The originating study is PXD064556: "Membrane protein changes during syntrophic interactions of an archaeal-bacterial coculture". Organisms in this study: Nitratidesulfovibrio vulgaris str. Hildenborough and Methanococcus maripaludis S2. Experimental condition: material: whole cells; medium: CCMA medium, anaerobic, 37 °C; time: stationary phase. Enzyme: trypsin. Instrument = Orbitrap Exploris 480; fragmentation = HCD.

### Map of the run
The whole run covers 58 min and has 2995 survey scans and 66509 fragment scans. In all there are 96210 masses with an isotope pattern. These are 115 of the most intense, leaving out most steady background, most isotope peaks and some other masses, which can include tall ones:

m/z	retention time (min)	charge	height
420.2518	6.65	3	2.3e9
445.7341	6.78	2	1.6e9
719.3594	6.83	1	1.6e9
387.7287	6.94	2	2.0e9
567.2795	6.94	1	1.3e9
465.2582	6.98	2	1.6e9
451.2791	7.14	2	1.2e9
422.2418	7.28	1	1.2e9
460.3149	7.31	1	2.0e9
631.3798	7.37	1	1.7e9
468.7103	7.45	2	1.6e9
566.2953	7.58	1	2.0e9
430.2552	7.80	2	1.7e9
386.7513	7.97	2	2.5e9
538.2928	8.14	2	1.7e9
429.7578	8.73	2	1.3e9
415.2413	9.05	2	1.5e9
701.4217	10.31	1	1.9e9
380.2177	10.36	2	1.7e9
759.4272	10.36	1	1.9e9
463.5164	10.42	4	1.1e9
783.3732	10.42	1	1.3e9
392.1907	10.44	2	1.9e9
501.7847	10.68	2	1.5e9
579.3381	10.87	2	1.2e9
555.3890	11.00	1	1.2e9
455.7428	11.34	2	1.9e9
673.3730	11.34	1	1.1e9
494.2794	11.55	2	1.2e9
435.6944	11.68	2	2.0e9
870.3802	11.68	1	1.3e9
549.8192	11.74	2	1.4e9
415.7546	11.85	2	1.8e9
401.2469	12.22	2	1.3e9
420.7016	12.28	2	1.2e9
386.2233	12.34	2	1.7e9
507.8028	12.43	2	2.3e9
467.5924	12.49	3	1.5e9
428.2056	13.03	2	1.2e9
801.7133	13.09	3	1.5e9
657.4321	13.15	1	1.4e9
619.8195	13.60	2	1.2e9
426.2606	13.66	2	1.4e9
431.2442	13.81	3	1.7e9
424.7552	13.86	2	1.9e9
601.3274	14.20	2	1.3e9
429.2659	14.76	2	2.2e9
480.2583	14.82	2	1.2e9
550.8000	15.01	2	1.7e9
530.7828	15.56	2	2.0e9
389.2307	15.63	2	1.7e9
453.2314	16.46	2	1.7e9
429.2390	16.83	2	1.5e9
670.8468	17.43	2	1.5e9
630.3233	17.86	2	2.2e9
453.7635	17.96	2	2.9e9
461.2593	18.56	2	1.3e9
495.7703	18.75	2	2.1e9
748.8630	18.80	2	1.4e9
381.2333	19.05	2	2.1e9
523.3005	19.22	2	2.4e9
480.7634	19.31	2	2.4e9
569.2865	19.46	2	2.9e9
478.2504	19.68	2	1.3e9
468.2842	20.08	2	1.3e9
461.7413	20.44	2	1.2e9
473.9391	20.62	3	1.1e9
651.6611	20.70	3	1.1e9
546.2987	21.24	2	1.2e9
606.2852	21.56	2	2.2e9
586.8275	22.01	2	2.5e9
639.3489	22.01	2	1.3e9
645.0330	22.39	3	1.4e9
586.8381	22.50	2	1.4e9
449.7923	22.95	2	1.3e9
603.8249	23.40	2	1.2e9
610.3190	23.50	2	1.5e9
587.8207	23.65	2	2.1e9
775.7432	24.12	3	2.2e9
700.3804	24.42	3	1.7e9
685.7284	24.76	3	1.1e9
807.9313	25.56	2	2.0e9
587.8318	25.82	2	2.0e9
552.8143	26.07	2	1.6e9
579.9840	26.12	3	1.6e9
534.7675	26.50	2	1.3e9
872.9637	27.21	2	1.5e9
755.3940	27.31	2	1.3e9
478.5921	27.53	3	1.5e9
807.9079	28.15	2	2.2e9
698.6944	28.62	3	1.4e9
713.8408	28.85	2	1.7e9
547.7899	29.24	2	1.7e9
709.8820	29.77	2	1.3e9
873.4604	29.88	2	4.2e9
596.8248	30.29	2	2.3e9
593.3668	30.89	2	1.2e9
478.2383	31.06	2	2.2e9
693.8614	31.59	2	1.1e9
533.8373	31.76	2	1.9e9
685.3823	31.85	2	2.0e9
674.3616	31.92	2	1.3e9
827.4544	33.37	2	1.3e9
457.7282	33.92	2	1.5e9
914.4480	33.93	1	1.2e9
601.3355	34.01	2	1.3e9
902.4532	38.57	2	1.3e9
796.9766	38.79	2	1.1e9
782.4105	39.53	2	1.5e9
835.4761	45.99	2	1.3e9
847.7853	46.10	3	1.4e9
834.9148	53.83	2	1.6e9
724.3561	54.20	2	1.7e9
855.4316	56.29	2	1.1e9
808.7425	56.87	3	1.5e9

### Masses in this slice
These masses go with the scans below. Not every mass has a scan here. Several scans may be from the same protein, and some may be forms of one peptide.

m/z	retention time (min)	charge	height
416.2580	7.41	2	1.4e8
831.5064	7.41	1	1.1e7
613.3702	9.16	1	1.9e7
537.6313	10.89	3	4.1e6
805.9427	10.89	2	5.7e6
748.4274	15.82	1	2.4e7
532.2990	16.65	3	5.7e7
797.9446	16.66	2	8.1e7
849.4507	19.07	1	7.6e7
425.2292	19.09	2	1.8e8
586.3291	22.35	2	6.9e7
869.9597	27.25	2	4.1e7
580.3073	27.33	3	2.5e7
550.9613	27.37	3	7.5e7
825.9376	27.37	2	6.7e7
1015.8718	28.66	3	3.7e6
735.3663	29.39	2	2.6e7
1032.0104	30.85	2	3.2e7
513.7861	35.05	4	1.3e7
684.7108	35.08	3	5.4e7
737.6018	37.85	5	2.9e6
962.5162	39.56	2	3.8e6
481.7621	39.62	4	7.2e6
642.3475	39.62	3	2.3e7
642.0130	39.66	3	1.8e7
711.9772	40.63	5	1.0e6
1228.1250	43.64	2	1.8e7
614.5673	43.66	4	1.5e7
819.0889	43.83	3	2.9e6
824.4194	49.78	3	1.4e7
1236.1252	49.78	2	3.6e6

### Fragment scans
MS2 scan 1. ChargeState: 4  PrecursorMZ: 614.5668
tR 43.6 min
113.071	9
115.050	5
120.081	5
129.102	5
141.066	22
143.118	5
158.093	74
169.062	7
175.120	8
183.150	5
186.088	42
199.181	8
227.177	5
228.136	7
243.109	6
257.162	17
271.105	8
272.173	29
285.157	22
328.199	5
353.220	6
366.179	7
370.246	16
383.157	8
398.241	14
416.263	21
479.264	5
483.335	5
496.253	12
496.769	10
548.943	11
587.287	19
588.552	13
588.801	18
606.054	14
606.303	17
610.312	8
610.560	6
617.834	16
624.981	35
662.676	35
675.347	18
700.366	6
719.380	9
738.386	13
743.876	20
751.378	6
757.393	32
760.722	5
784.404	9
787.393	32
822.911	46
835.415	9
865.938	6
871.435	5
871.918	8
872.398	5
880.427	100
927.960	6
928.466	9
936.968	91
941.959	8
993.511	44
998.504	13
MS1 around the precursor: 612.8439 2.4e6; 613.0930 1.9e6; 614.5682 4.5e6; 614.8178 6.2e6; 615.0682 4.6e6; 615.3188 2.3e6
Proposed peptide: NAGGGLLLDASHDLEAAYRDLGAR
Probability: 0.99
Annotated peaks: y1 (175.120), y4 (416.263), y9^2+ (496.769), y11^2+ (617.834), y12^2+ (675.347), y13^2+ (743.876), y13^3+ (496.253), y14^2+ (787.393), y15^2+ (822.911), y15^3+ (548.943), y16^2+ (880.427), y16^3+ (587.287), y17^2+ (936.968), y17^3+ (624.981), y18^2+ (993.511), y18^3+ (662.676), y19^3+ (700.366), y20^3+ (719.380), y21^3+ (738.386), y22^3+ (757.393), b2 (186.088), b3 (243.109), y16-NH3^2+ (871.918), y17-H2O^2+ (927.960), b2-NH3 (169.062), a2 (158.093), p-NH3^4+ (610.312), int(GG) (115.050), int(LL-CO) (199.181), int(LL) (227.177), int(GGL) (228.136), int(GGGL) (285.157), int(HDL) (366.179), p-NH3^4+ M+1 (610.560), y17-H2O^2+ M+1 (928.466)

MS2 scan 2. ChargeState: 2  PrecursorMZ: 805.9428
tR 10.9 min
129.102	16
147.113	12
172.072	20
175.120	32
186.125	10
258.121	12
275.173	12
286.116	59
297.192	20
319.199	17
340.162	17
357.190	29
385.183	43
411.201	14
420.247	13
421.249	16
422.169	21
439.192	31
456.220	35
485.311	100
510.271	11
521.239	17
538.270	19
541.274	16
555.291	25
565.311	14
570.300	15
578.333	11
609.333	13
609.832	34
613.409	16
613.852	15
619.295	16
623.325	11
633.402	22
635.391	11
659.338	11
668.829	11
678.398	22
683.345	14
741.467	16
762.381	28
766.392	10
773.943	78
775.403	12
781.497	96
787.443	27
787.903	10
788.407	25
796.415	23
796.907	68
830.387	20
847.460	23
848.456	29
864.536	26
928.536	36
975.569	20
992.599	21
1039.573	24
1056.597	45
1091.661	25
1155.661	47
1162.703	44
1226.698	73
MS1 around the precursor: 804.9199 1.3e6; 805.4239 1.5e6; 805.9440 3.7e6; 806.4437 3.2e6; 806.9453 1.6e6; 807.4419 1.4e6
Proposed peptide: GNNVAVQM(+15.99)PAKPLQK
Probability: 0.99
Annotated peaks: y1 (147.113), y2 (275.173), y4 (485.311), y5 (613.409), y7 (781.497), y8 (928.536), y9 (1056.597), y10 (1155.661), y10^2+ (578.333), y11 (1226.698), y11^2+ (613.852), b2 (172.072), b3 (286.116), b4 (385.183), b5 (456.220), b6 (555.291), b7 (683.345), b8 (830.387), y1-H2O (129.102), y8-CH4SO (864.536), y9-CH4SO (992.599), y9-NH3 (1039.573), y10-CH4SO (1091.661), y11-CH4SO (1162.703), b5-NH3 (439.192), b6-NH3 (538.270), b8-CH4SO (766.392), a3 (258.121), a4 (357.190), p-CH4SO^2+ (773.943), int(PAK) (297.192), int(PAKPLQ) (635.391)

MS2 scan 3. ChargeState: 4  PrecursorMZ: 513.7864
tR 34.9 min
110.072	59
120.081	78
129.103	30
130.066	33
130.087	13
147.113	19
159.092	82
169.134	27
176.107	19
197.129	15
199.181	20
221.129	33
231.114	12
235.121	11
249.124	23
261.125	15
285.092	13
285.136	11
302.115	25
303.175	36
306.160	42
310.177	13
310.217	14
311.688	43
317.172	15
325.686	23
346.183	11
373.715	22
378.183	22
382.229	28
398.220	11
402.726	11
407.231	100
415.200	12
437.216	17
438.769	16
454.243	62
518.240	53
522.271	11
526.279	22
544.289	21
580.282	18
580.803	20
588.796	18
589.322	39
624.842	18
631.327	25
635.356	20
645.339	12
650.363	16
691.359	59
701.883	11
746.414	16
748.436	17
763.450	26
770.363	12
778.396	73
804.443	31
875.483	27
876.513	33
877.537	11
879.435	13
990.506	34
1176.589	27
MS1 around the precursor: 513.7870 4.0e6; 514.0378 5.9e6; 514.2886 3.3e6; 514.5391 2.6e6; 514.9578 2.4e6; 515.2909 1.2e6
Proposed peptide: KSTHPVLIWDALFHPYK
Probability: 0.99
Annotated peaks: y1 (147.113), y2 (310.177), y3 (407.231), y4 (544.289), y5 (691.359), y5^2+ (346.183), y6 (804.443), y6^2+ (402.726), y7 (875.483), y8 (990.506), y9 (1176.589), y9^2+ (588.796), y10^2+ (645.339), y11^2+ (701.883), b3^2+ (159.092), b4 (454.243), b6 (650.363), b6^2+ (325.686), b7 (763.450), b7^2+ (382.229), b8^2+ (438.769), b10^2+ (589.322), b11^2+ (624.842), y1-H2O (129.103), y1-NH3 (130.087), y4-H2O (526.279), y9-NH3^2+ (580.282), b4-NH3 (437.216), b6-NH3^2+ (317.172), b7-NH3 (746.414), b7-NH3^2+ (373.715), int(PV-CO) (169.134), int(PV) (197.129), int(HP) (235.121), int(PY) (261.125), int(FH) (285.136), int(WD) (302.115), int(LFH) (398.220), int(IWD) (415.200), imm H (110.072), imm F (120.081)

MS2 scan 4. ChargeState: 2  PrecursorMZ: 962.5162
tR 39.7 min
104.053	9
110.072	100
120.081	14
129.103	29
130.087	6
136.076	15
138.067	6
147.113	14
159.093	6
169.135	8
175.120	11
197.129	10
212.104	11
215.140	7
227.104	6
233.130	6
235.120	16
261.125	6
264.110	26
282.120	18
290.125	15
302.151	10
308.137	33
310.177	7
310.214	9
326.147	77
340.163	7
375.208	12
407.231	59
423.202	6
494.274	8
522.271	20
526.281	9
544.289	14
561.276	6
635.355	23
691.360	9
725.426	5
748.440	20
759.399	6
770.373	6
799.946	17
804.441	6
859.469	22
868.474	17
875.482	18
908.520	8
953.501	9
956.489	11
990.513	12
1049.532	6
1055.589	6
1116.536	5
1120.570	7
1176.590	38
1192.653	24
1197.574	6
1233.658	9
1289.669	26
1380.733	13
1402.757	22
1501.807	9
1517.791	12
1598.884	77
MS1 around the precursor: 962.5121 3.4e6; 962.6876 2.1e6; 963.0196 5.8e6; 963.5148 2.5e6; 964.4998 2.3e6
Relative to scan 3, the neutral mass is about 128.10 Da lighter. Recurring here: that scan's y2, y3, y4, y5, y6, y7, y8 and y9. Shifted by that mass: that scan's b4 to 326.147 (b3 here), b6 to 522.271 (b5 here), b7 to 635.355 (b6 here).
Proposed peptide: STHPVLIWDALFHPYK
Probability: 0.99
Annotated peaks: y1 (147.113), y2 (310.177), y3 (407.231), y4 (544.289), y5 (691.360), y6 (804.441), y7 (875.482), y8 (990.513), y9 (1176.590), y10 (1289.669), y11 (1402.757), y12 (1501.807), y13 (1598.884), y13^2+ (799.946), y14^2+ (868.474), b3 (326.147), b4 (423.202), b5 (522.271), b6 (635.355), b7 (748.440), b9 (1049.532), b10 (1120.570), b11 (1233.658), b12 (1380.733), b13 (1517.791), b13^2+ (759.399), y1-H2O (129.103), y1-NH3 (130.087), y4-H2O (526.281), y14-H2O^2+ (859.469), b3-H2O (308.137), a5 (494.274), p-H2O^2+ (953.501), int(PV-CO) (169.135), int(PV) (197.129), int(PY-CO) (233.130), int(HP) (235.120), int(PY) (261.125), int(PVL) (310.214), imm H (110.072), imm F (120.081), imm Y (136.076), imm W (159.093)

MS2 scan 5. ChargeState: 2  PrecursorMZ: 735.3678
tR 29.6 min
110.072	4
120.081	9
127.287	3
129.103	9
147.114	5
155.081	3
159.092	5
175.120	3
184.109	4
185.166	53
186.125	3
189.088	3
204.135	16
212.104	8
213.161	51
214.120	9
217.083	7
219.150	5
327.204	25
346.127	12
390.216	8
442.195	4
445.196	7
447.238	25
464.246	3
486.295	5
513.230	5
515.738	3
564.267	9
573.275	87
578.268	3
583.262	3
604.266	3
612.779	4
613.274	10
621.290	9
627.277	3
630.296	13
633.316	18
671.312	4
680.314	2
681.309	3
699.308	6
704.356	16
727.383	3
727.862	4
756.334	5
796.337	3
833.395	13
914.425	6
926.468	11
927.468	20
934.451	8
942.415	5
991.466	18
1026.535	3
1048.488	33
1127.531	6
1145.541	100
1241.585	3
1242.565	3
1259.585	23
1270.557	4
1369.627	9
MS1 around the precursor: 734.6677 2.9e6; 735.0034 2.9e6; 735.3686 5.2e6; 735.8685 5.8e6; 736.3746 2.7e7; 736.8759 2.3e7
Proposed peptide: SEEVVPGVFYDTK
Probability: 0.90
Annotated peaks: y1 (147.114), y8 (926.468), b2 (217.083), b3 (346.127), b4 (445.196), y1-H2O (129.103), a2 (189.088), imm F (120.081)

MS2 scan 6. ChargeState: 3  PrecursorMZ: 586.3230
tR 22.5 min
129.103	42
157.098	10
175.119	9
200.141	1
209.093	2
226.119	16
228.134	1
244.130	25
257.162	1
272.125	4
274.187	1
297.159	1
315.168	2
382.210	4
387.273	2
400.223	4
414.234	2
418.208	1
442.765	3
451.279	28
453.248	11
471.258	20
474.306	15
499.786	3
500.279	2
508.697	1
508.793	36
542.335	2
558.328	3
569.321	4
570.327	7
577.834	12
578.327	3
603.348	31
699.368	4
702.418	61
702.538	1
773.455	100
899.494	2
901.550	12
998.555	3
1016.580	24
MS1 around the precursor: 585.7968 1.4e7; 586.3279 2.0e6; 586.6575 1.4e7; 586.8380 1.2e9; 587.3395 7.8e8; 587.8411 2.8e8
Proposed peptide: not identified
Some peaks fit a peptide that may have been co-isolated: GVDKAVESLVR/2 at m/z 586.84, with b2 (157.098), y1 (175.119), b3 (272.125), y2 (274.187), y3 (387.273), b5 (471.258), y4 (474.306), b6 (570.327), y5 (603.348), b7 (699.368), y6 (702.418), y7 (773.455), y8 (901.550), b10 (998.555), y9 (1016.580)

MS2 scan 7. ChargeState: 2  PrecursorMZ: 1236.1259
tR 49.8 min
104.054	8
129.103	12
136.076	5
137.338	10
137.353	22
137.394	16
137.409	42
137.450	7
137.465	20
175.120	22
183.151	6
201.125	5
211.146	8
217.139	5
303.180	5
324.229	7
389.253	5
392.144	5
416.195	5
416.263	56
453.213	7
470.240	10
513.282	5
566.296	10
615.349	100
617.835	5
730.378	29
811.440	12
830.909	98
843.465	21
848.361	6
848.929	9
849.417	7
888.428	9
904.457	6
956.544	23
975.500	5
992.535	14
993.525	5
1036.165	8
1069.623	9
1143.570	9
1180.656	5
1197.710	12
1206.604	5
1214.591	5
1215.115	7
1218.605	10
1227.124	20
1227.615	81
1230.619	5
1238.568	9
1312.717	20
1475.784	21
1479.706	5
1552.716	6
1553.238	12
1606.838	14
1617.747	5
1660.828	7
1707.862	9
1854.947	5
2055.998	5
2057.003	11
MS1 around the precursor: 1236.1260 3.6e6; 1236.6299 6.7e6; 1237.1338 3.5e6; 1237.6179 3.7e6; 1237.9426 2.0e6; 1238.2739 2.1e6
Proposed peptide: NAGGGLLLDASH(+15.99)DLEAAYRDLGAR
Probability: 0.35
Other candidates: something unlisted 0.65
Annotated peaks: y1 (175.120), y3 (303.180), y4 (416.263), y9 (992.535), y15 (1660.828), y15^2+ (830.909), y16^2+ (888.428), y22^2+ (1143.570), b6 (470.240), b9 (811.440), b15 (1479.706), b20 (2055.998), y5-H2O (513.282), y8-NH3 (904.457), y9-NH3 (975.500), b6-NH3 (453.213), b7-NH3 (566.296), p-H2O^2+ (1227.124), p-NH3^2+ (1227.615), imm Y (136.076), b20 M+1 (2057.003)

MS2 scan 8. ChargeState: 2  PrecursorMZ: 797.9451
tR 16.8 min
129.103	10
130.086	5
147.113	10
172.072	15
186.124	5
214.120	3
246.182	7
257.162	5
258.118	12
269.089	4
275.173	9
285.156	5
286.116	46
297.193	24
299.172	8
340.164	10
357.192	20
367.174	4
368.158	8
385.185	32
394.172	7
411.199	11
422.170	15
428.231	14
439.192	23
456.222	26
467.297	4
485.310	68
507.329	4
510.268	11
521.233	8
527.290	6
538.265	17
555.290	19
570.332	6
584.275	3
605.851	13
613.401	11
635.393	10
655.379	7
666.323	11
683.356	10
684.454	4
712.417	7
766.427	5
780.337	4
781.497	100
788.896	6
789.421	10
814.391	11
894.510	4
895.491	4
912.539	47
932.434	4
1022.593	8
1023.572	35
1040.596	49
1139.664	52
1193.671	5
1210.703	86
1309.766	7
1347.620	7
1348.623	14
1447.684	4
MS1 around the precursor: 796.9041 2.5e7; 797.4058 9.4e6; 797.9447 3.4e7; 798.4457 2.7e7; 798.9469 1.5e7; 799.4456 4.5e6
Relative to scan 2, the neutral mass is about 16.00 Da lighter. The peaks in common include that scan's b5, b6, b7, y1, y2, y4, y5 and y7. Moved by the same mass, divided by the ion's charge: scan 2's b8 to 814.391, y8 to 912.539, y9 to 1040.596, y10 to 1139.664, y10^2+ to 570.332.
Proposed peptide: GNNVAVQMPAKPLQK
Probability: 0.99
Annotated peaks: y1 (147.113), y2 (275.173), y4 (485.310), y5 (613.401), y7 (781.497), y8 (912.539), y9 (1040.596), y10 (1139.664), y10^2+ (570.332), y11 (1210.703), y11^2+ (605.851), y12 (1309.766), y13^2+ (712.417), b2 (172.072), b3 (286.116), b4 (385.185), b5 (456.222), b6 (555.290), b7 (683.356), b8 (814.391), y1-H2O (129.103), y1-NH3 (130.086), y2-H2O (257.162), y4-H2O (467.297), y9-NH3 (1023.572), y11-NH3 (1193.671), b3-NH3 (269.089), b4-H2O (367.174), b4-NH3 (368.158), b5-NH3 (439.192), b6-NH3 (538.265), b7-NH3 (666.323), a3 (258.118), a4 (357.192), int(NV-CO) (186.124), int(NV) (214.120), int(NVA) (285.156), int(PAK) (297.193), int(AVQ) (299.172), int(MPAK) (428.231), int(PAKPL) (507.329), int(PAKPLQ) (635.393)

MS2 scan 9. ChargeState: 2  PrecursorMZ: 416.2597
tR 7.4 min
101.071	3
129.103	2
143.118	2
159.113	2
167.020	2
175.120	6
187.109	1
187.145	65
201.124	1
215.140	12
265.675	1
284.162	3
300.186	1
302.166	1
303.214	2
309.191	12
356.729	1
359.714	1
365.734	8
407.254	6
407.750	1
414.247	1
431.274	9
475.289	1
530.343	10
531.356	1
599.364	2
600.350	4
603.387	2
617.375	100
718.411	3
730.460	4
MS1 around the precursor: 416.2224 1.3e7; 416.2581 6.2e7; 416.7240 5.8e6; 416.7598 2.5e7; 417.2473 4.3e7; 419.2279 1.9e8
Proposed peptide: TLSVQKR
Probability: 0.99
Annotated peaks: y1 (175.120), y2 (303.214), y3 (431.274), y4 (530.343), y4^2+ (265.675), y5 (617.375), y5^2+ (309.191), y6 (730.460), y6^2+ (365.734), b2 (215.140), y3-NH3 (414.247), y5-H2O (599.364), y5-NH3 (600.350), y5-H2O^2+ (300.186), y6-H2O^2+ (356.729), b3-H2O (284.162), a2 (187.145), p-H2O^2+ (407.254), int(SV-CO) (159.113), int(SV) (187.109), int(LS) (201.124), imm Q (101.071)

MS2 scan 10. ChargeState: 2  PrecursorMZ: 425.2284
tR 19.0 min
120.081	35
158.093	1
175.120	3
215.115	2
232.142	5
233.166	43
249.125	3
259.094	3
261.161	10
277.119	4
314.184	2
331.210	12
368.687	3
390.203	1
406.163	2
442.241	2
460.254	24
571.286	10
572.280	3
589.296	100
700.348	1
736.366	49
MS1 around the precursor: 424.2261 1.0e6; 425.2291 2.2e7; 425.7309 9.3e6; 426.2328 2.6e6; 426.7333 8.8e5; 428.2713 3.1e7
Proposed peptide: LFEEVGR
Probability: 0.99
Annotated peaks: y1 (175.120), y2 (232.142), y3 (331.210), y4 (460.254), y5 (589.296), y6 (736.366), y6^2+ (368.687), b2 (261.161), b3 (390.203), y1-NH3 (158.093), y2-NH3 (215.115), y3-NH3 (314.184), y4-H2O (442.241), y5-H2O (571.286), a2 (233.166), int(FE-CO) (249.125), int(EE) (259.094), int(FE) (277.119), int(FEE) (406.163), imm F (120.081)

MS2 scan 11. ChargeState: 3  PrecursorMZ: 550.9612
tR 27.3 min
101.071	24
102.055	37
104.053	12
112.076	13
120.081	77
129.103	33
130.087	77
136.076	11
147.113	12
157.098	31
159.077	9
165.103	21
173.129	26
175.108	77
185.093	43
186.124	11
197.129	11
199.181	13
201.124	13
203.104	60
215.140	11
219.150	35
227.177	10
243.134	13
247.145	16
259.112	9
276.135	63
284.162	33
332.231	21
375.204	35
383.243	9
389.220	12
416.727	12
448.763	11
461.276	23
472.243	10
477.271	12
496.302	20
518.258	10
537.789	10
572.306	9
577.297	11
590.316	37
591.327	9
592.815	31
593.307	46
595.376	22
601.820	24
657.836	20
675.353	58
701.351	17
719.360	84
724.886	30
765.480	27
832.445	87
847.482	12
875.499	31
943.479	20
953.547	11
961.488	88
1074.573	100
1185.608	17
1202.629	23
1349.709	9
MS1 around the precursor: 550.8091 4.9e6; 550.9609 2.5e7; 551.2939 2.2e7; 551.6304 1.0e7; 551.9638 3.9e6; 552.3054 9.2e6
Proposed peptide: TTVFQLEIEEEGKK
Probability: 0.99
Annotated peaks: y1 (147.113), y3 (332.231), y4 (461.276), y5 (590.316), y6 (719.360), y7 (832.445), y7^2+ (416.727), y8 (961.488), y9 (1074.573), y9^2+ (537.789), y10 (1202.629), y10^2+ (601.820), y11 (1349.709), y11^2+ (675.353), y12^2+ (724.886), b2 (203.104), b5 (577.297), y1-H2O (129.103), y1-NH3 (130.087), y5-H2O (572.306), y6-H2O (701.351), y8-H2O (943.479), y8-H2O^2+ (472.243), y10-NH3 (1185.608), y10-H2O^2+ (592.815), y10-NH3^2+ (593.307), b2-H2O (185.093), b3-H2O (284.162), a2 (175.108), int(TV-CO) (173.129), int(GK) (186.124), int(TV) (201.124), int(LE-CO) (215.140), int(VF-CO) (219.150), int(LE) (243.134), int(VF) (247.145), int(FQ) (276.135), int(VFQ) (375.204), int(FQL) (389.220), imm Q (101.071), imm E (102.055), imm F (120.081)

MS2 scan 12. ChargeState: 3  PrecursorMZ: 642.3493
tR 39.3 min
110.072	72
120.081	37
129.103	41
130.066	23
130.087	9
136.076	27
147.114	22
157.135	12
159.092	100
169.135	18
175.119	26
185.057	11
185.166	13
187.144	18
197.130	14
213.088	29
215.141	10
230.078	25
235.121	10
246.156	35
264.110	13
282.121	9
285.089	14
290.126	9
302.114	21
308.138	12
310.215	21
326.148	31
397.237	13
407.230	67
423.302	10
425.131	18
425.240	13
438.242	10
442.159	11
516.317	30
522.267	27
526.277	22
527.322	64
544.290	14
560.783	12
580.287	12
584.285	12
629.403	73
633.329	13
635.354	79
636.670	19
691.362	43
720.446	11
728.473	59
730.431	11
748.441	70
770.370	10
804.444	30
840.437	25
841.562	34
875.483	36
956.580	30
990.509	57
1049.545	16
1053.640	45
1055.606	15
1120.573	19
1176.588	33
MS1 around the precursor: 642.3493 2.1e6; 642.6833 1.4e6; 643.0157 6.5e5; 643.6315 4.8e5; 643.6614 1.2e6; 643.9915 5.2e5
Proposed peptide: STHPVLIWDALFHPYK selected as M+1
Probability: 0.99
Annotated peaks: y1 (147.114), y3 (407.230), y4 (544.290), y5 (691.362), y6 (804.444), y7 (875.483), y7^2+ (438.242), y8 (990.509), y9 (1176.588), b3 (326.148), b5 (522.267), b6 (635.354), b7 (748.441), b9 (1049.545), b10 (1120.573), y1-H2O (129.103), y1-NH3 (130.087), y4-H2O (526.277), y9-NH3^2+ (580.287), b3-H2O (308.138), b7-H2O (730.431), a7 (720.446), int(PV-CO) (169.135), int(PV) (197.130), int(HP) (235.121), int(WD) (302.114), int(PVL) (310.215), int(PVLI) (423.302), imm H (110.072), imm F (120.081), imm Y (136.076), imm W (159.092)

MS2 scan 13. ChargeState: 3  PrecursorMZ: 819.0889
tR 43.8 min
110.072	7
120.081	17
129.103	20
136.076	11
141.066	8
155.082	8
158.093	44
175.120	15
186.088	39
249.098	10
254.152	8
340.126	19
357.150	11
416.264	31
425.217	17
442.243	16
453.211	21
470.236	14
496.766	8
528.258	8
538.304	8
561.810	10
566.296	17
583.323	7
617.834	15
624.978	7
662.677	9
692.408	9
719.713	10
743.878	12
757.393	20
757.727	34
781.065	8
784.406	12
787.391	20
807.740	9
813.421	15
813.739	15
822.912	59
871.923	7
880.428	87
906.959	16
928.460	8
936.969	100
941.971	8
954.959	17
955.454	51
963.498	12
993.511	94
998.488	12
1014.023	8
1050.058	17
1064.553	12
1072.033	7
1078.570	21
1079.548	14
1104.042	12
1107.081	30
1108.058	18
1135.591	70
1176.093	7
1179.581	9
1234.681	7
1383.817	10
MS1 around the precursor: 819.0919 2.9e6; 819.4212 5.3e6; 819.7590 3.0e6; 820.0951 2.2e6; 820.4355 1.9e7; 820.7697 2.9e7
Same neutral mass as scan 1, at another charge and at about the same time. The peaks in common include that scan's y11^2+, y13^2+, y14^2+, y15^2+, y16^2+, y17^2+, y18^2+ and y22^3+.
Proposed peptide: NAGGGLLLDASHDLEAAYRDLGAR
Probability: 0.99
Annotated peaks: y1 (175.120), y4 (416.264), y9^2+ (496.766), y11^2+ (617.834), y13^2+ (743.878), y14^2+ (787.391), y15^2+ (822.912), y16^2+ (880.428), y17^2+ (936.969), y18^2+ (993.511), y19^2+ (1050.058), y20^2+ (1078.570), y21^2+ (1107.081), y22^2+ (1135.591), y22^3+ (757.393), b2 (186.088), b5 (357.150), b6 (470.236), b7 (583.323), y17-NH3^2+ (928.460), b5-NH3 (340.126), b6-NH3 (453.211), b7-NH3 (566.296), a2 (158.093), a6 (442.243), imm H (110.072), imm Y (136.076), y22^3+ M+1 (757.727)

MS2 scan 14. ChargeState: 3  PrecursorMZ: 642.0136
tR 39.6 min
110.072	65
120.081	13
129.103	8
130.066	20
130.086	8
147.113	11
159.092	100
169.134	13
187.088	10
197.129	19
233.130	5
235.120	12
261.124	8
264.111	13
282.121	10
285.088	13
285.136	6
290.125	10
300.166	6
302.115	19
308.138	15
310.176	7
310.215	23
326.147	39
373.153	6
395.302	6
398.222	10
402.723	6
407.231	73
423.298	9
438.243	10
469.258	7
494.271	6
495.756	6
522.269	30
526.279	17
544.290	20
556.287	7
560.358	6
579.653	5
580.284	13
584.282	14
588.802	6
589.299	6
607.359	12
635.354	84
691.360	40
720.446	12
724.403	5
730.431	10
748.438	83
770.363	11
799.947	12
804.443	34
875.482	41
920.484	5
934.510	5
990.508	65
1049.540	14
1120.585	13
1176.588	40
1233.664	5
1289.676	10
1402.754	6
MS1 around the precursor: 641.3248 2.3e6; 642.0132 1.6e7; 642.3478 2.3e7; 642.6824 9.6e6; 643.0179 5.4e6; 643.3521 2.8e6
The same neutral mass as scan 4, in a different charge state and at about the same time. Shared peaks include scan 4's y5, y6, y7, y8, y9, y10, y11 and y13^2+.
Proposed peptide: STHPVLIWDALFHPYK
Probability: 0.99
Annotated peaks: y1 (147.113), y2 (310.176), y3 (407.231), y4 (544.290), y5 (691.360), y6 (804.443), y6^2+ (402.723), y7 (875.482), y7^2+ (438.243), y8 (990.508), y8^2+ (495.756), y9 (1176.588), y9^2+ (588.802), y10 (1289.676), y11 (1402.754), y13^2+ (799.947), b3 (326.147), b5 (522.269), b6 (635.354), b7 (748.438), b8 (934.510), b9 (1049.540), b10 (1120.585), b11 (1233.664), y1-H2O (129.103), y1-NH3 (130.086), y4-H2O (526.279), y9-NH3^2+ (580.284), b3-H2O (308.138), b7-H2O (730.431), a5 (494.271), a6 (607.359), a7 (720.446), int(PV-CO) (169.134), int(PV) (197.129), int(PY-CO) (233.130), int(HP) (235.120), int(PY) (261.124), int(FH) (285.136), int(WD) (302.115), int(PVL) (310.215), int(WDA) (373.153), int(LFH) (398.222), int(PVLI) (423.298), int(ALFH) (469.258), int(PVLIWD) (724.403), imm H (110.072), imm F (120.081), imm W (159.092), y9^2+ M+1 (589.299)

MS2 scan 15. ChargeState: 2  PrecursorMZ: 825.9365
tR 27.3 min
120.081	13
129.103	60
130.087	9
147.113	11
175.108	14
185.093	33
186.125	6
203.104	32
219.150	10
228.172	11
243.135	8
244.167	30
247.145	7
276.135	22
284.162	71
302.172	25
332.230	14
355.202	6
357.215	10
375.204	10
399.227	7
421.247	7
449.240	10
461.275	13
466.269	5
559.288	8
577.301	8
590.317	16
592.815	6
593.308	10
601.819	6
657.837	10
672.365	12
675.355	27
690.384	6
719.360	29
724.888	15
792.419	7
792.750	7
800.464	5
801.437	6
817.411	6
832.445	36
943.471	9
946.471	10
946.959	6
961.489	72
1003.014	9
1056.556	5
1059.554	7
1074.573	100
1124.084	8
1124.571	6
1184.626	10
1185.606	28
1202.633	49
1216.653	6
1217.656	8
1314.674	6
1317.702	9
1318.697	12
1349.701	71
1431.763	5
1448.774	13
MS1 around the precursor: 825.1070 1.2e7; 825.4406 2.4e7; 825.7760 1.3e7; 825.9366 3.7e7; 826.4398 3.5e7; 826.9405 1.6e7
Same neutral mass as scan 11, in a different charge state and at about the same time. Recurring here: that scan's y7, y8, y9, y10, y10^2+, y11, y11^2+ and y12^2+.
Proposed peptide: TTVFQLEIEEEGKK
Probability: 0.99
Annotated peaks: y1 (147.113), y3 (332.230), y4 (461.275), y5 (590.317), y6 (719.360), y7 (832.445), y8 (961.489), y9 (1074.573), y10 (1202.633), y10^2+ (601.819), y11 (1349.701), y11^2+ (675.355), y12 (1448.774), y12^2+ (724.888), b2 (203.104), b3 (302.172), b4 (449.240), b5 (577.301), b6 (690.384), y1-H2O (129.103), y1-NH3 (130.087), y8-H2O (943.471), y9-H2O (1056.556), y10-H2O (1184.626), y10-NH3 (1185.606), y10-H2O^2+ (592.815), y10-NH3^2+ (593.308), b2-H2O (185.093), b3-H2O (284.162), b5-H2O (559.288), a2 (175.108), a4 (421.247), int(GK) (186.125), int(VF-CO) (219.150), int(LE) (243.135), int(VF) (247.145), int(FQ) (276.135), int(VFQ) (375.204), imm F (120.081)

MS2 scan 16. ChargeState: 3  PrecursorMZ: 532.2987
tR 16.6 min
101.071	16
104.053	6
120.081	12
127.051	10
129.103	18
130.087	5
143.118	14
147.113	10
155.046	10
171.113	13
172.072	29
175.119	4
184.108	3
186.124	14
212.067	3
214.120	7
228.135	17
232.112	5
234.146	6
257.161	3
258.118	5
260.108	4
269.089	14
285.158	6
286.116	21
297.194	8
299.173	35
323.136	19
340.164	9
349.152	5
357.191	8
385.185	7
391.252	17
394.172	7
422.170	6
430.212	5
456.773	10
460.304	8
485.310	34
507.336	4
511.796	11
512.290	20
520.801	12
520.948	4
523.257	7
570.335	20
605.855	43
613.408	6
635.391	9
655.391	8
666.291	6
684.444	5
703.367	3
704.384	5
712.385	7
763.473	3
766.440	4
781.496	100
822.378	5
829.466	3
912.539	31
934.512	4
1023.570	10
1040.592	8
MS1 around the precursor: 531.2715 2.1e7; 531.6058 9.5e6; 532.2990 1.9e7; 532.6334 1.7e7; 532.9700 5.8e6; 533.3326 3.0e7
The same neutral mass as scan 8, in a different charge state and at about the same time. Recurring here: scan 8's y1, y4, y5, y7, y8, y9, y10^2+ and y11^2+.
Proposed peptide: GNNVAVQMPAKPLQK
Probability: 0.99
Annotated peaks: y1 (147.113), y4 (485.310), y5 (613.408), y6 (684.444), y7 (781.496), y7^2+ (391.252), y8 (912.539), y8^2+ (456.773), y9 (1040.592), y9^2+ (520.801), y10^2+ (570.335), y11^2+ (605.855), y12^2+ (655.391), b2 (172.072), b3 (286.116), b4 (385.185), y1-H2O (129.103), y1-NH3 (130.087), y2-H2O (257.161), y9-NH3 (1023.570), y9-NH3^2+ (512.290), b2-NH3 (155.046), b3-NH3 (269.089), a3 (258.118), a4 (357.191), int(VA-CO) (143.118), int(VA) (171.113), int(NV-CO) (186.124), int(NV) (214.120), int(VQ) (228.135), int(QM-CO) (232.112), int(QM) (260.108), int(NVA) (285.158), int(PAK) (297.194), int(AVQ) (299.173), int(AVQM) (430.212), int(PAKPLQ) (635.391), imm Q (101.071), imm M (104.053)

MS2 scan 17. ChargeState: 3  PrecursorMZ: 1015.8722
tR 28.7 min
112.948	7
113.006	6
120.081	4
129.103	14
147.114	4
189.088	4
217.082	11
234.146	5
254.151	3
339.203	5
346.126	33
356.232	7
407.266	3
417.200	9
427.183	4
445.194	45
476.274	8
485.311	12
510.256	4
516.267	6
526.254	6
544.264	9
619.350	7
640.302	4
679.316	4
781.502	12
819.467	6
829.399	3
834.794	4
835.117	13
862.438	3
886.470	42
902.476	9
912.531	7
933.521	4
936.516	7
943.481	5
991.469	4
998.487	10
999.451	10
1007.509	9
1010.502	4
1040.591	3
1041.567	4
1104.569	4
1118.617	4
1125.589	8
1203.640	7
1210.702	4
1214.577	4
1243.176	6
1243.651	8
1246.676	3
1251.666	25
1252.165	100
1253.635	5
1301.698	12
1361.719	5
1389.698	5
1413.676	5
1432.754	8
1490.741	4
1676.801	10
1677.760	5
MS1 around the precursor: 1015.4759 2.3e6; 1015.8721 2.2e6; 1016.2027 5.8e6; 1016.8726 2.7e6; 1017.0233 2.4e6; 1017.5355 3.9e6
Compared with scan 8, this peptide measures about 1450.72 Da heavier. Recurring here: scan 8's y1, y4, y7, y8, y9 and y11.
Proposed peptide: SEEVVPGVFYDTKGNNVAVQMPAKPLQK
Probability: 0.90
Annotated peaks: y1 (147.114), y4 (485.311), y7 (781.502), y8 (912.531), y9 (1040.591), y11 (1210.702), y23^2+ (1251.666), b2 (217.082), b3 (346.126), b4 (445.194), b5 (544.264), y1-H2O (129.103), b4-H2O (427.183), b5-H2O (526.254), b14-H2O (1490.741), a2 (189.088), a4 (417.200), a5 (516.267), int(VPG) (254.151), int(PLQ) (339.203), int(PGVFYD) (679.316), imm F (120.081)

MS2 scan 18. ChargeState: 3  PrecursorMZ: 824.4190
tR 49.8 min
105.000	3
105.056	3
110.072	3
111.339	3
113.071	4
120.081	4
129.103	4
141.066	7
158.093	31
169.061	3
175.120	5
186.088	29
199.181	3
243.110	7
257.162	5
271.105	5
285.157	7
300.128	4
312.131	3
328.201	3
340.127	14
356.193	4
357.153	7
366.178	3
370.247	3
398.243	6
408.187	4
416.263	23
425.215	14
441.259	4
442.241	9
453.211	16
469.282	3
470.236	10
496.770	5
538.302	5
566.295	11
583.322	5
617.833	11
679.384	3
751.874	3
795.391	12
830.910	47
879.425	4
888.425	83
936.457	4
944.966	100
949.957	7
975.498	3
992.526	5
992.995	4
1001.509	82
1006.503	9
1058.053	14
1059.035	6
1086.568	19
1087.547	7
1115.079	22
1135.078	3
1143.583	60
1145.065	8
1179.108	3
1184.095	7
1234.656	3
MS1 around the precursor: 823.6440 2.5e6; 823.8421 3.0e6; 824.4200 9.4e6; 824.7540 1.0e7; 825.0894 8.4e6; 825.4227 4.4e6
Against scan 13, this peptide measures about 15.99 Da heavier. Shared peaks include scan 13's b2, b5, b6, b7, y1, y4, y9^2+ and y11^2+. Shifted by that mass, divided by the ion's charge: scan 13's y13^2+ to 751.874, y14^2+ to 795.391, y15^2+ to 830.910, y16^2+ to 888.425, y17^2+ to 944.966.
Proposed peptide: NAGGGLLLDASH(+15.99)DLEAAYRDLGAR
Probability: 0.75
Other candidates: something unlisted 0.25
Annotated peaks: y1 (175.120), y4 (416.263), y9 (992.526), y9^2+ (496.770), y11 (1234.656), y11^2+ (617.833), y13^2+ (751.874), y14^2+ (795.391), y15^2+ (830.910), y16^2+ (888.425), y17^2+ (944.966), y18^2+ (1001.509), y19^2+ (1058.053), y20^2+ (1086.568), y21^2+ (1115.079), y22^2+ (1143.583), y23^2+ (1179.108), b2 (186.088), b3 (243.110), b4 (300.128), b5 (357.153), b6 (470.236), b7 (583.322), y9-NH3 (975.498), y16-H2O^2+ (879.425), y17-NH3^2+ (936.457), y18-NH3^2+ (992.995), y22-NH3^2+ (1135.078), b2-NH3 (169.061), b5-NH3 (340.127), b6-NH3 (453.211), b7-NH3 (566.295), b8-NH3 (679.384), a2 (158.093), a6 (442.241), int(GGGL) (285.157), int(ASH(+15.99)) (312.131), imm H (110.072)

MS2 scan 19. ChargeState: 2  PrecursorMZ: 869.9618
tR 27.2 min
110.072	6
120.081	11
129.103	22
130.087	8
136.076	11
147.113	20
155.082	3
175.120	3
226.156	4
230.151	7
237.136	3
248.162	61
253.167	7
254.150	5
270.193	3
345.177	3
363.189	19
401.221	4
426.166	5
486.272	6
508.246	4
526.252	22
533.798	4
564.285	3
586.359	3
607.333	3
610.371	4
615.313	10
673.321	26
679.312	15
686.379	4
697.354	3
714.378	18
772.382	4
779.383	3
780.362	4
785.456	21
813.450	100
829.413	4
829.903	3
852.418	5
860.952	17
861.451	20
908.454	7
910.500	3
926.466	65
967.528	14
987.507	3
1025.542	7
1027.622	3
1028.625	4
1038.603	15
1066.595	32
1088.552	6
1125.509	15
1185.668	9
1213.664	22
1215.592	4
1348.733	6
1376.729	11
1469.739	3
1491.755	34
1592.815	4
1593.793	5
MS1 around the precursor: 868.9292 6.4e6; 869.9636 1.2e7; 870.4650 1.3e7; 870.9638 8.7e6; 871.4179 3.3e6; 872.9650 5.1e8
Relative to scan 5, the neutral mass is about 269.19 Da heavier. Shared peaks include scan 5's y1 and y8. Shifted by that mass: scan 5's b2 to 486.272 (b4 here), b3 to 615.313 (b5 here), b4 to 714.378 (b6 here).
Proposed peptide: LRSEEVVPGVFYDTK
Probability: 0.99
Annotated peaks: y1 (147.113), y2 (248.162), y3 (363.189), y4 (526.252), y5 (673.321), y7 (829.413), y8 (926.466), y9 (1025.542), y13 (1469.739), b2 (270.193), b4 (486.272), b5 (615.313), b6 (714.378), b7 (813.450), b8 (910.500), b9 (967.528), b10 (1066.595), b10^2+ (533.798), b11 (1213.664), b11^2+ (607.333), b12 (1376.729), b13 (1491.755), b14 (1592.815), y1-H2O (129.103), y1-NH3 (130.087), y2-H2O (230.151), y3-H2O (345.177), y4-H2O (508.246), y8-H2O (908.454), b2-NH3 (253.167), b6-NH3 (697.354), a7 (785.456), a10 (1038.603), a11 (1185.668), a12 (1348.733), p-H2O^2+ (860.952), p-NH3^2+ (861.451), int(PG) (155.082), int(VPG) (254.150), int(PGVF) (401.221), int(FYD) (426.166), int(PGVFY) (564.285), int(PGVFYD) (679.312), imm F (120.081), imm Y (136.076)

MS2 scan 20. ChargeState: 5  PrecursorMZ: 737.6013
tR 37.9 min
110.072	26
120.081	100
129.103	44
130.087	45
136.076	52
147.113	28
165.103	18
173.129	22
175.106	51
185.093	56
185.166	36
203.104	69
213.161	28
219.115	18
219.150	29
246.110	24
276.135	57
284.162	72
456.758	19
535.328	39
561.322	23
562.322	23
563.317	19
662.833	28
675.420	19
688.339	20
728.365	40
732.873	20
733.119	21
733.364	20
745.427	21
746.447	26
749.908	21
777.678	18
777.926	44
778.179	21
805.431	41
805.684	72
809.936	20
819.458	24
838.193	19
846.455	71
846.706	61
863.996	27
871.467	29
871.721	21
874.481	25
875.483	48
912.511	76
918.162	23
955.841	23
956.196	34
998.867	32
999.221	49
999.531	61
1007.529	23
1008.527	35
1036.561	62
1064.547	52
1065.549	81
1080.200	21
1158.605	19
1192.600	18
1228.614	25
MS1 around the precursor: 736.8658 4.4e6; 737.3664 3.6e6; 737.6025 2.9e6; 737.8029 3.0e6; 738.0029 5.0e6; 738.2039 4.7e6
Proposed peptide: TTVFQLEIEEEGKKSTHPVLIWDALFHPYKK
Probability: 0.90
Annotated peaks: y1 (147.113), y4 (535.328), y6 (819.458), y14^2+ (863.996), y25^3+ (998.867), y26^3+ (1036.561), b2 (203.104), b24^3+ (918.162), b25^3+ (955.841), y1-H2O (129.103), y1-NH3 (130.087), b2-H2O (185.093), b3-H2O (284.162), a2 (175.106), imm H (110.072), imm F (120.081), imm Y (136.076)

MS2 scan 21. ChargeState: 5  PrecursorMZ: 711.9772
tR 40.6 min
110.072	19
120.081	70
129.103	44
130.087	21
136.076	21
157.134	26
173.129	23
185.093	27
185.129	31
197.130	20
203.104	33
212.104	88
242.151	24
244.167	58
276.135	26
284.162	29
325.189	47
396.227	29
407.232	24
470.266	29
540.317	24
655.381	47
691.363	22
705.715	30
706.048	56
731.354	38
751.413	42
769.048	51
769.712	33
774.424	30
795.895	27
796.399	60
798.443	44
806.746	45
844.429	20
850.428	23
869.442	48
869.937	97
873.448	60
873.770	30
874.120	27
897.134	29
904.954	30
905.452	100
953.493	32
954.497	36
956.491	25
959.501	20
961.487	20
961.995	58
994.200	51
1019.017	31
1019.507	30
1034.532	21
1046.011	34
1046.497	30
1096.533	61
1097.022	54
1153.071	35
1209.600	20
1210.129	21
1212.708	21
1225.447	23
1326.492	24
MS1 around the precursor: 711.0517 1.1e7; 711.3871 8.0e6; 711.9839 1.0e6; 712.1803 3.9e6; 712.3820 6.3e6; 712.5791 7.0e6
Proposed peptide: TTVFQLEIEEEGKKSTHPVLIWDALFHPYK
Probability: 0.60
Other candidates: something unlisted 0.40
Annotated peaks: y3 (407.232), y5 (691.363), y12^2+ (751.413), b2 (203.104), y1-H2O (129.103), y1-NH3 (130.087), y16-H2O^2+ (953.493), b2-H2O (185.093), b3-H2O (284.162), b18-H2O^2+ (1019.017), b18-NH3^2+ (1019.507), imm H (110.072), imm F (120.081), imm Y (136.076)

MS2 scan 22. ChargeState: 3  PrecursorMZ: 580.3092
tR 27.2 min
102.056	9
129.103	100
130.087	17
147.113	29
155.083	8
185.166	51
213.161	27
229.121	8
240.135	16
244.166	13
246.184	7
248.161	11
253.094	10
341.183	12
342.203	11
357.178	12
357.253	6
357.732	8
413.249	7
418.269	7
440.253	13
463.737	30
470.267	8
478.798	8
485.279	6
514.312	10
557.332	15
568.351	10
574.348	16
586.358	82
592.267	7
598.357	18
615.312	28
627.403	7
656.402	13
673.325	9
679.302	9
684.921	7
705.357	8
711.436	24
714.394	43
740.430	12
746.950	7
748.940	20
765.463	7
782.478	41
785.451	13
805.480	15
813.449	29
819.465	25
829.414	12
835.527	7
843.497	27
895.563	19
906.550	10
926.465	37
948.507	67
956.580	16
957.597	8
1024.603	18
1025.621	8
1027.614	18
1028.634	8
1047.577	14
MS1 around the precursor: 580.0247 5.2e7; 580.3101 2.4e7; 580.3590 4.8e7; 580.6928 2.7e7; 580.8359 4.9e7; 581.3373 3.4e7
Same neutral mass as scan 19, at another charge and at about the same time. Recurring here: that scan's b5, b7, y1, y2, y5, y7 and y8.
Proposed peptide: LRSEEVVPGVFYDTK
Probability: 0.90
Annotated peaks: y1 (147.113), y2 (248.161), y5 (673.325), y7 (829.414), y8 (926.465), y8^2+ (463.737), b5 (615.312), b7 (813.449), y1-H2O (129.103), y1-NH3 (130.087), a7 (785.451), imm E (102.056)
Probably mixed in: KLQDLLALEKPATAVK/3 at m/z 580.03, with y2 (246.184), y4 (418.269), y6 (586.358), b5 (598.357), b7 (782.478), y8 (843.497), b8 (895.563), y9 (956.580), b9 (1024.603), y10 (1027.614)

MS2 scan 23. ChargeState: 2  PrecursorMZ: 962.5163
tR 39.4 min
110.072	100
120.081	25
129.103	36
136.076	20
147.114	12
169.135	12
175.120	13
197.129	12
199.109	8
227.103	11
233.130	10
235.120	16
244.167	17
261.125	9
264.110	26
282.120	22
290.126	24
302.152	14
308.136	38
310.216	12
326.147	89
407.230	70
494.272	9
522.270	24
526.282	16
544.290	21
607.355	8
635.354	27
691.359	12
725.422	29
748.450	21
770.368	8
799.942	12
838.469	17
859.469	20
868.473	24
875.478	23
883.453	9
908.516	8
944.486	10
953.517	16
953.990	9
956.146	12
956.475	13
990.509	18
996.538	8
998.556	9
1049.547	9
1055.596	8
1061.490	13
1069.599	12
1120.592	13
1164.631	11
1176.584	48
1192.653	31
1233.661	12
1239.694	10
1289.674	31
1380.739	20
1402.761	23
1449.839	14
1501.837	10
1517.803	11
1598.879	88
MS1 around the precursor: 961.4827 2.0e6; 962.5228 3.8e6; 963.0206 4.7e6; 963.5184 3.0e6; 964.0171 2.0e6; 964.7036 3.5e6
Same precursor as scan 4 and at about the same time. Recurring here: that scan's y8, y9, y10, y11, y12, y13, y13^2+ and y14^2+.
Proposed peptide: STHPVLIWDALFHPYK
Probability: 0.99
Annotated peaks: y1 (147.114), y3 (407.230), y4 (544.290), y5 (691.359), y7 (875.478), y8 (990.509), y9 (1176.584), y10 (1289.674), y11 (1402.761), y12 (1501.837), y13 (1598.879), y13^2+ (799.942), y14^2+ (868.473), b3 (326.147), b5 (522.270), b6 (635.354), b9 (1049.547), b10 (1120.592), b11 (1233.661), b12 (1380.739), b13 (1517.803), y1-H2O (129.103), y4-H2O (526.282), y14-H2O^2+ (859.469), b3-H2O (308.136), a5 (494.272), a6 (607.355), p-H2O^2+ (953.517), int(PV-CO) (169.135), int(PV) (197.129), int(PY-CO) (233.130), int(HP) (235.120), int(PY) (261.125), int(PVL) (310.216), imm H (110.072), imm F (120.081), imm Y (136.076)

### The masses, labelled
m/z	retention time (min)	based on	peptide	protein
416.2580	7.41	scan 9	TLSVQKR	rplY
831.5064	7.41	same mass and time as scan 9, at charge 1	TLSVQKR	rplY
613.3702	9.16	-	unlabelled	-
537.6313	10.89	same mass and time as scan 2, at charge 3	GNNVAVQM(+15.99)PAKPLQK	rplY
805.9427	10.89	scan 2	GNNVAVQM(+15.99)PAKPLQK	rplY
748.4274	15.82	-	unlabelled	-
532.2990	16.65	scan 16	GNNVAVQMPAKPLQK	rplY
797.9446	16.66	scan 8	GNNVAVQMPAKPLQK	rplY
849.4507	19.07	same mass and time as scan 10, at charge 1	LFEEVGR	rplY
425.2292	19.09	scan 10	LFEEVGR	rplY
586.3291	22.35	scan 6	unlabelled	-
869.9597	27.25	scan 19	LRSEEVVPGVFYDTK	rplY
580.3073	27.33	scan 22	LRSEEVVPGVFYDTK	rplY
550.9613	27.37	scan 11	TTVFQLEIEEEGKK	rplY
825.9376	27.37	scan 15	TTVFQLEIEEEGKK	rplY
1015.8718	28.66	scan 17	SEEVVPGVFYDTKGNNVAVQMPAKPLQK	rplY
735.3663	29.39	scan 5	SEEVVPGVFYDTK	rplY
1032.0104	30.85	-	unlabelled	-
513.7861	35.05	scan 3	KSTHPVLIWDALFHPYK	rplY
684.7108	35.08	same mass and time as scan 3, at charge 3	KSTHPVLIWDALFHPYK	rplY
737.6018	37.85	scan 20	TTVFQLEIEEEGKKSTHPVLIWDALFHPYKK	rplY
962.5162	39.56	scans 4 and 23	STHPVLIWDALFHPYK	rplY
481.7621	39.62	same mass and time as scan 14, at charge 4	STHPVLIWDALFHPYK	rplY
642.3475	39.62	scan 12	STHPVLIWDALFHPYK selected as M+1	rplY
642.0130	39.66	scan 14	STHPVLIWDALFHPYK	rplY
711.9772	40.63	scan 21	TTVFQLEIEEEGKKSTHPVLIWDALFHPYK (uncertain)	rplY, if the peptide is right
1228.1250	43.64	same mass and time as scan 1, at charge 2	NAGGGLLLDASHDLEAAYRDLGAR	Iron-sulfur cluster-binding/ATPase domain protein (Q72A93)
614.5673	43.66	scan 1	NAGGGLLLDASHDLEAAYRDLGAR	Iron-sulfur cluster-binding/ATPase domain protein (Q72A93)
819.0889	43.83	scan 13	NAGGGLLLDASHDLEAAYRDLGAR	Iron-sulfur cluster-binding/ATPase domain protein (Q72A93)
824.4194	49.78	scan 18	NAGGGLLLDASH(+15.99)DLEAAYRDLGAR (uncertain)	Iron-sulfur cluster-binding/ATPase domain protein (Q72A93), if the peptide is right
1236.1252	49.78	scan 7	NAGGGLLLDASH(+15.99)DLEAAYRDLGAR (only a guess)	Iron-sulfur cluster-binding/ATPase domain protein (Q72A93), if the peptide is right

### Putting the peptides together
- Scans 2, 3, 4, 5, 8, 9, 10, 11, 12, 14, 15, 16, 17, 19, 20, 22 and 23: 10 peptides of Large ribosomal subunit protein bL25 (rplY, Q72BR0, Nitratidesulfovibrio vulgaris). These scans cover residues 6-12 and 23-90 of its 190 residues. Scan 21 may belong here too.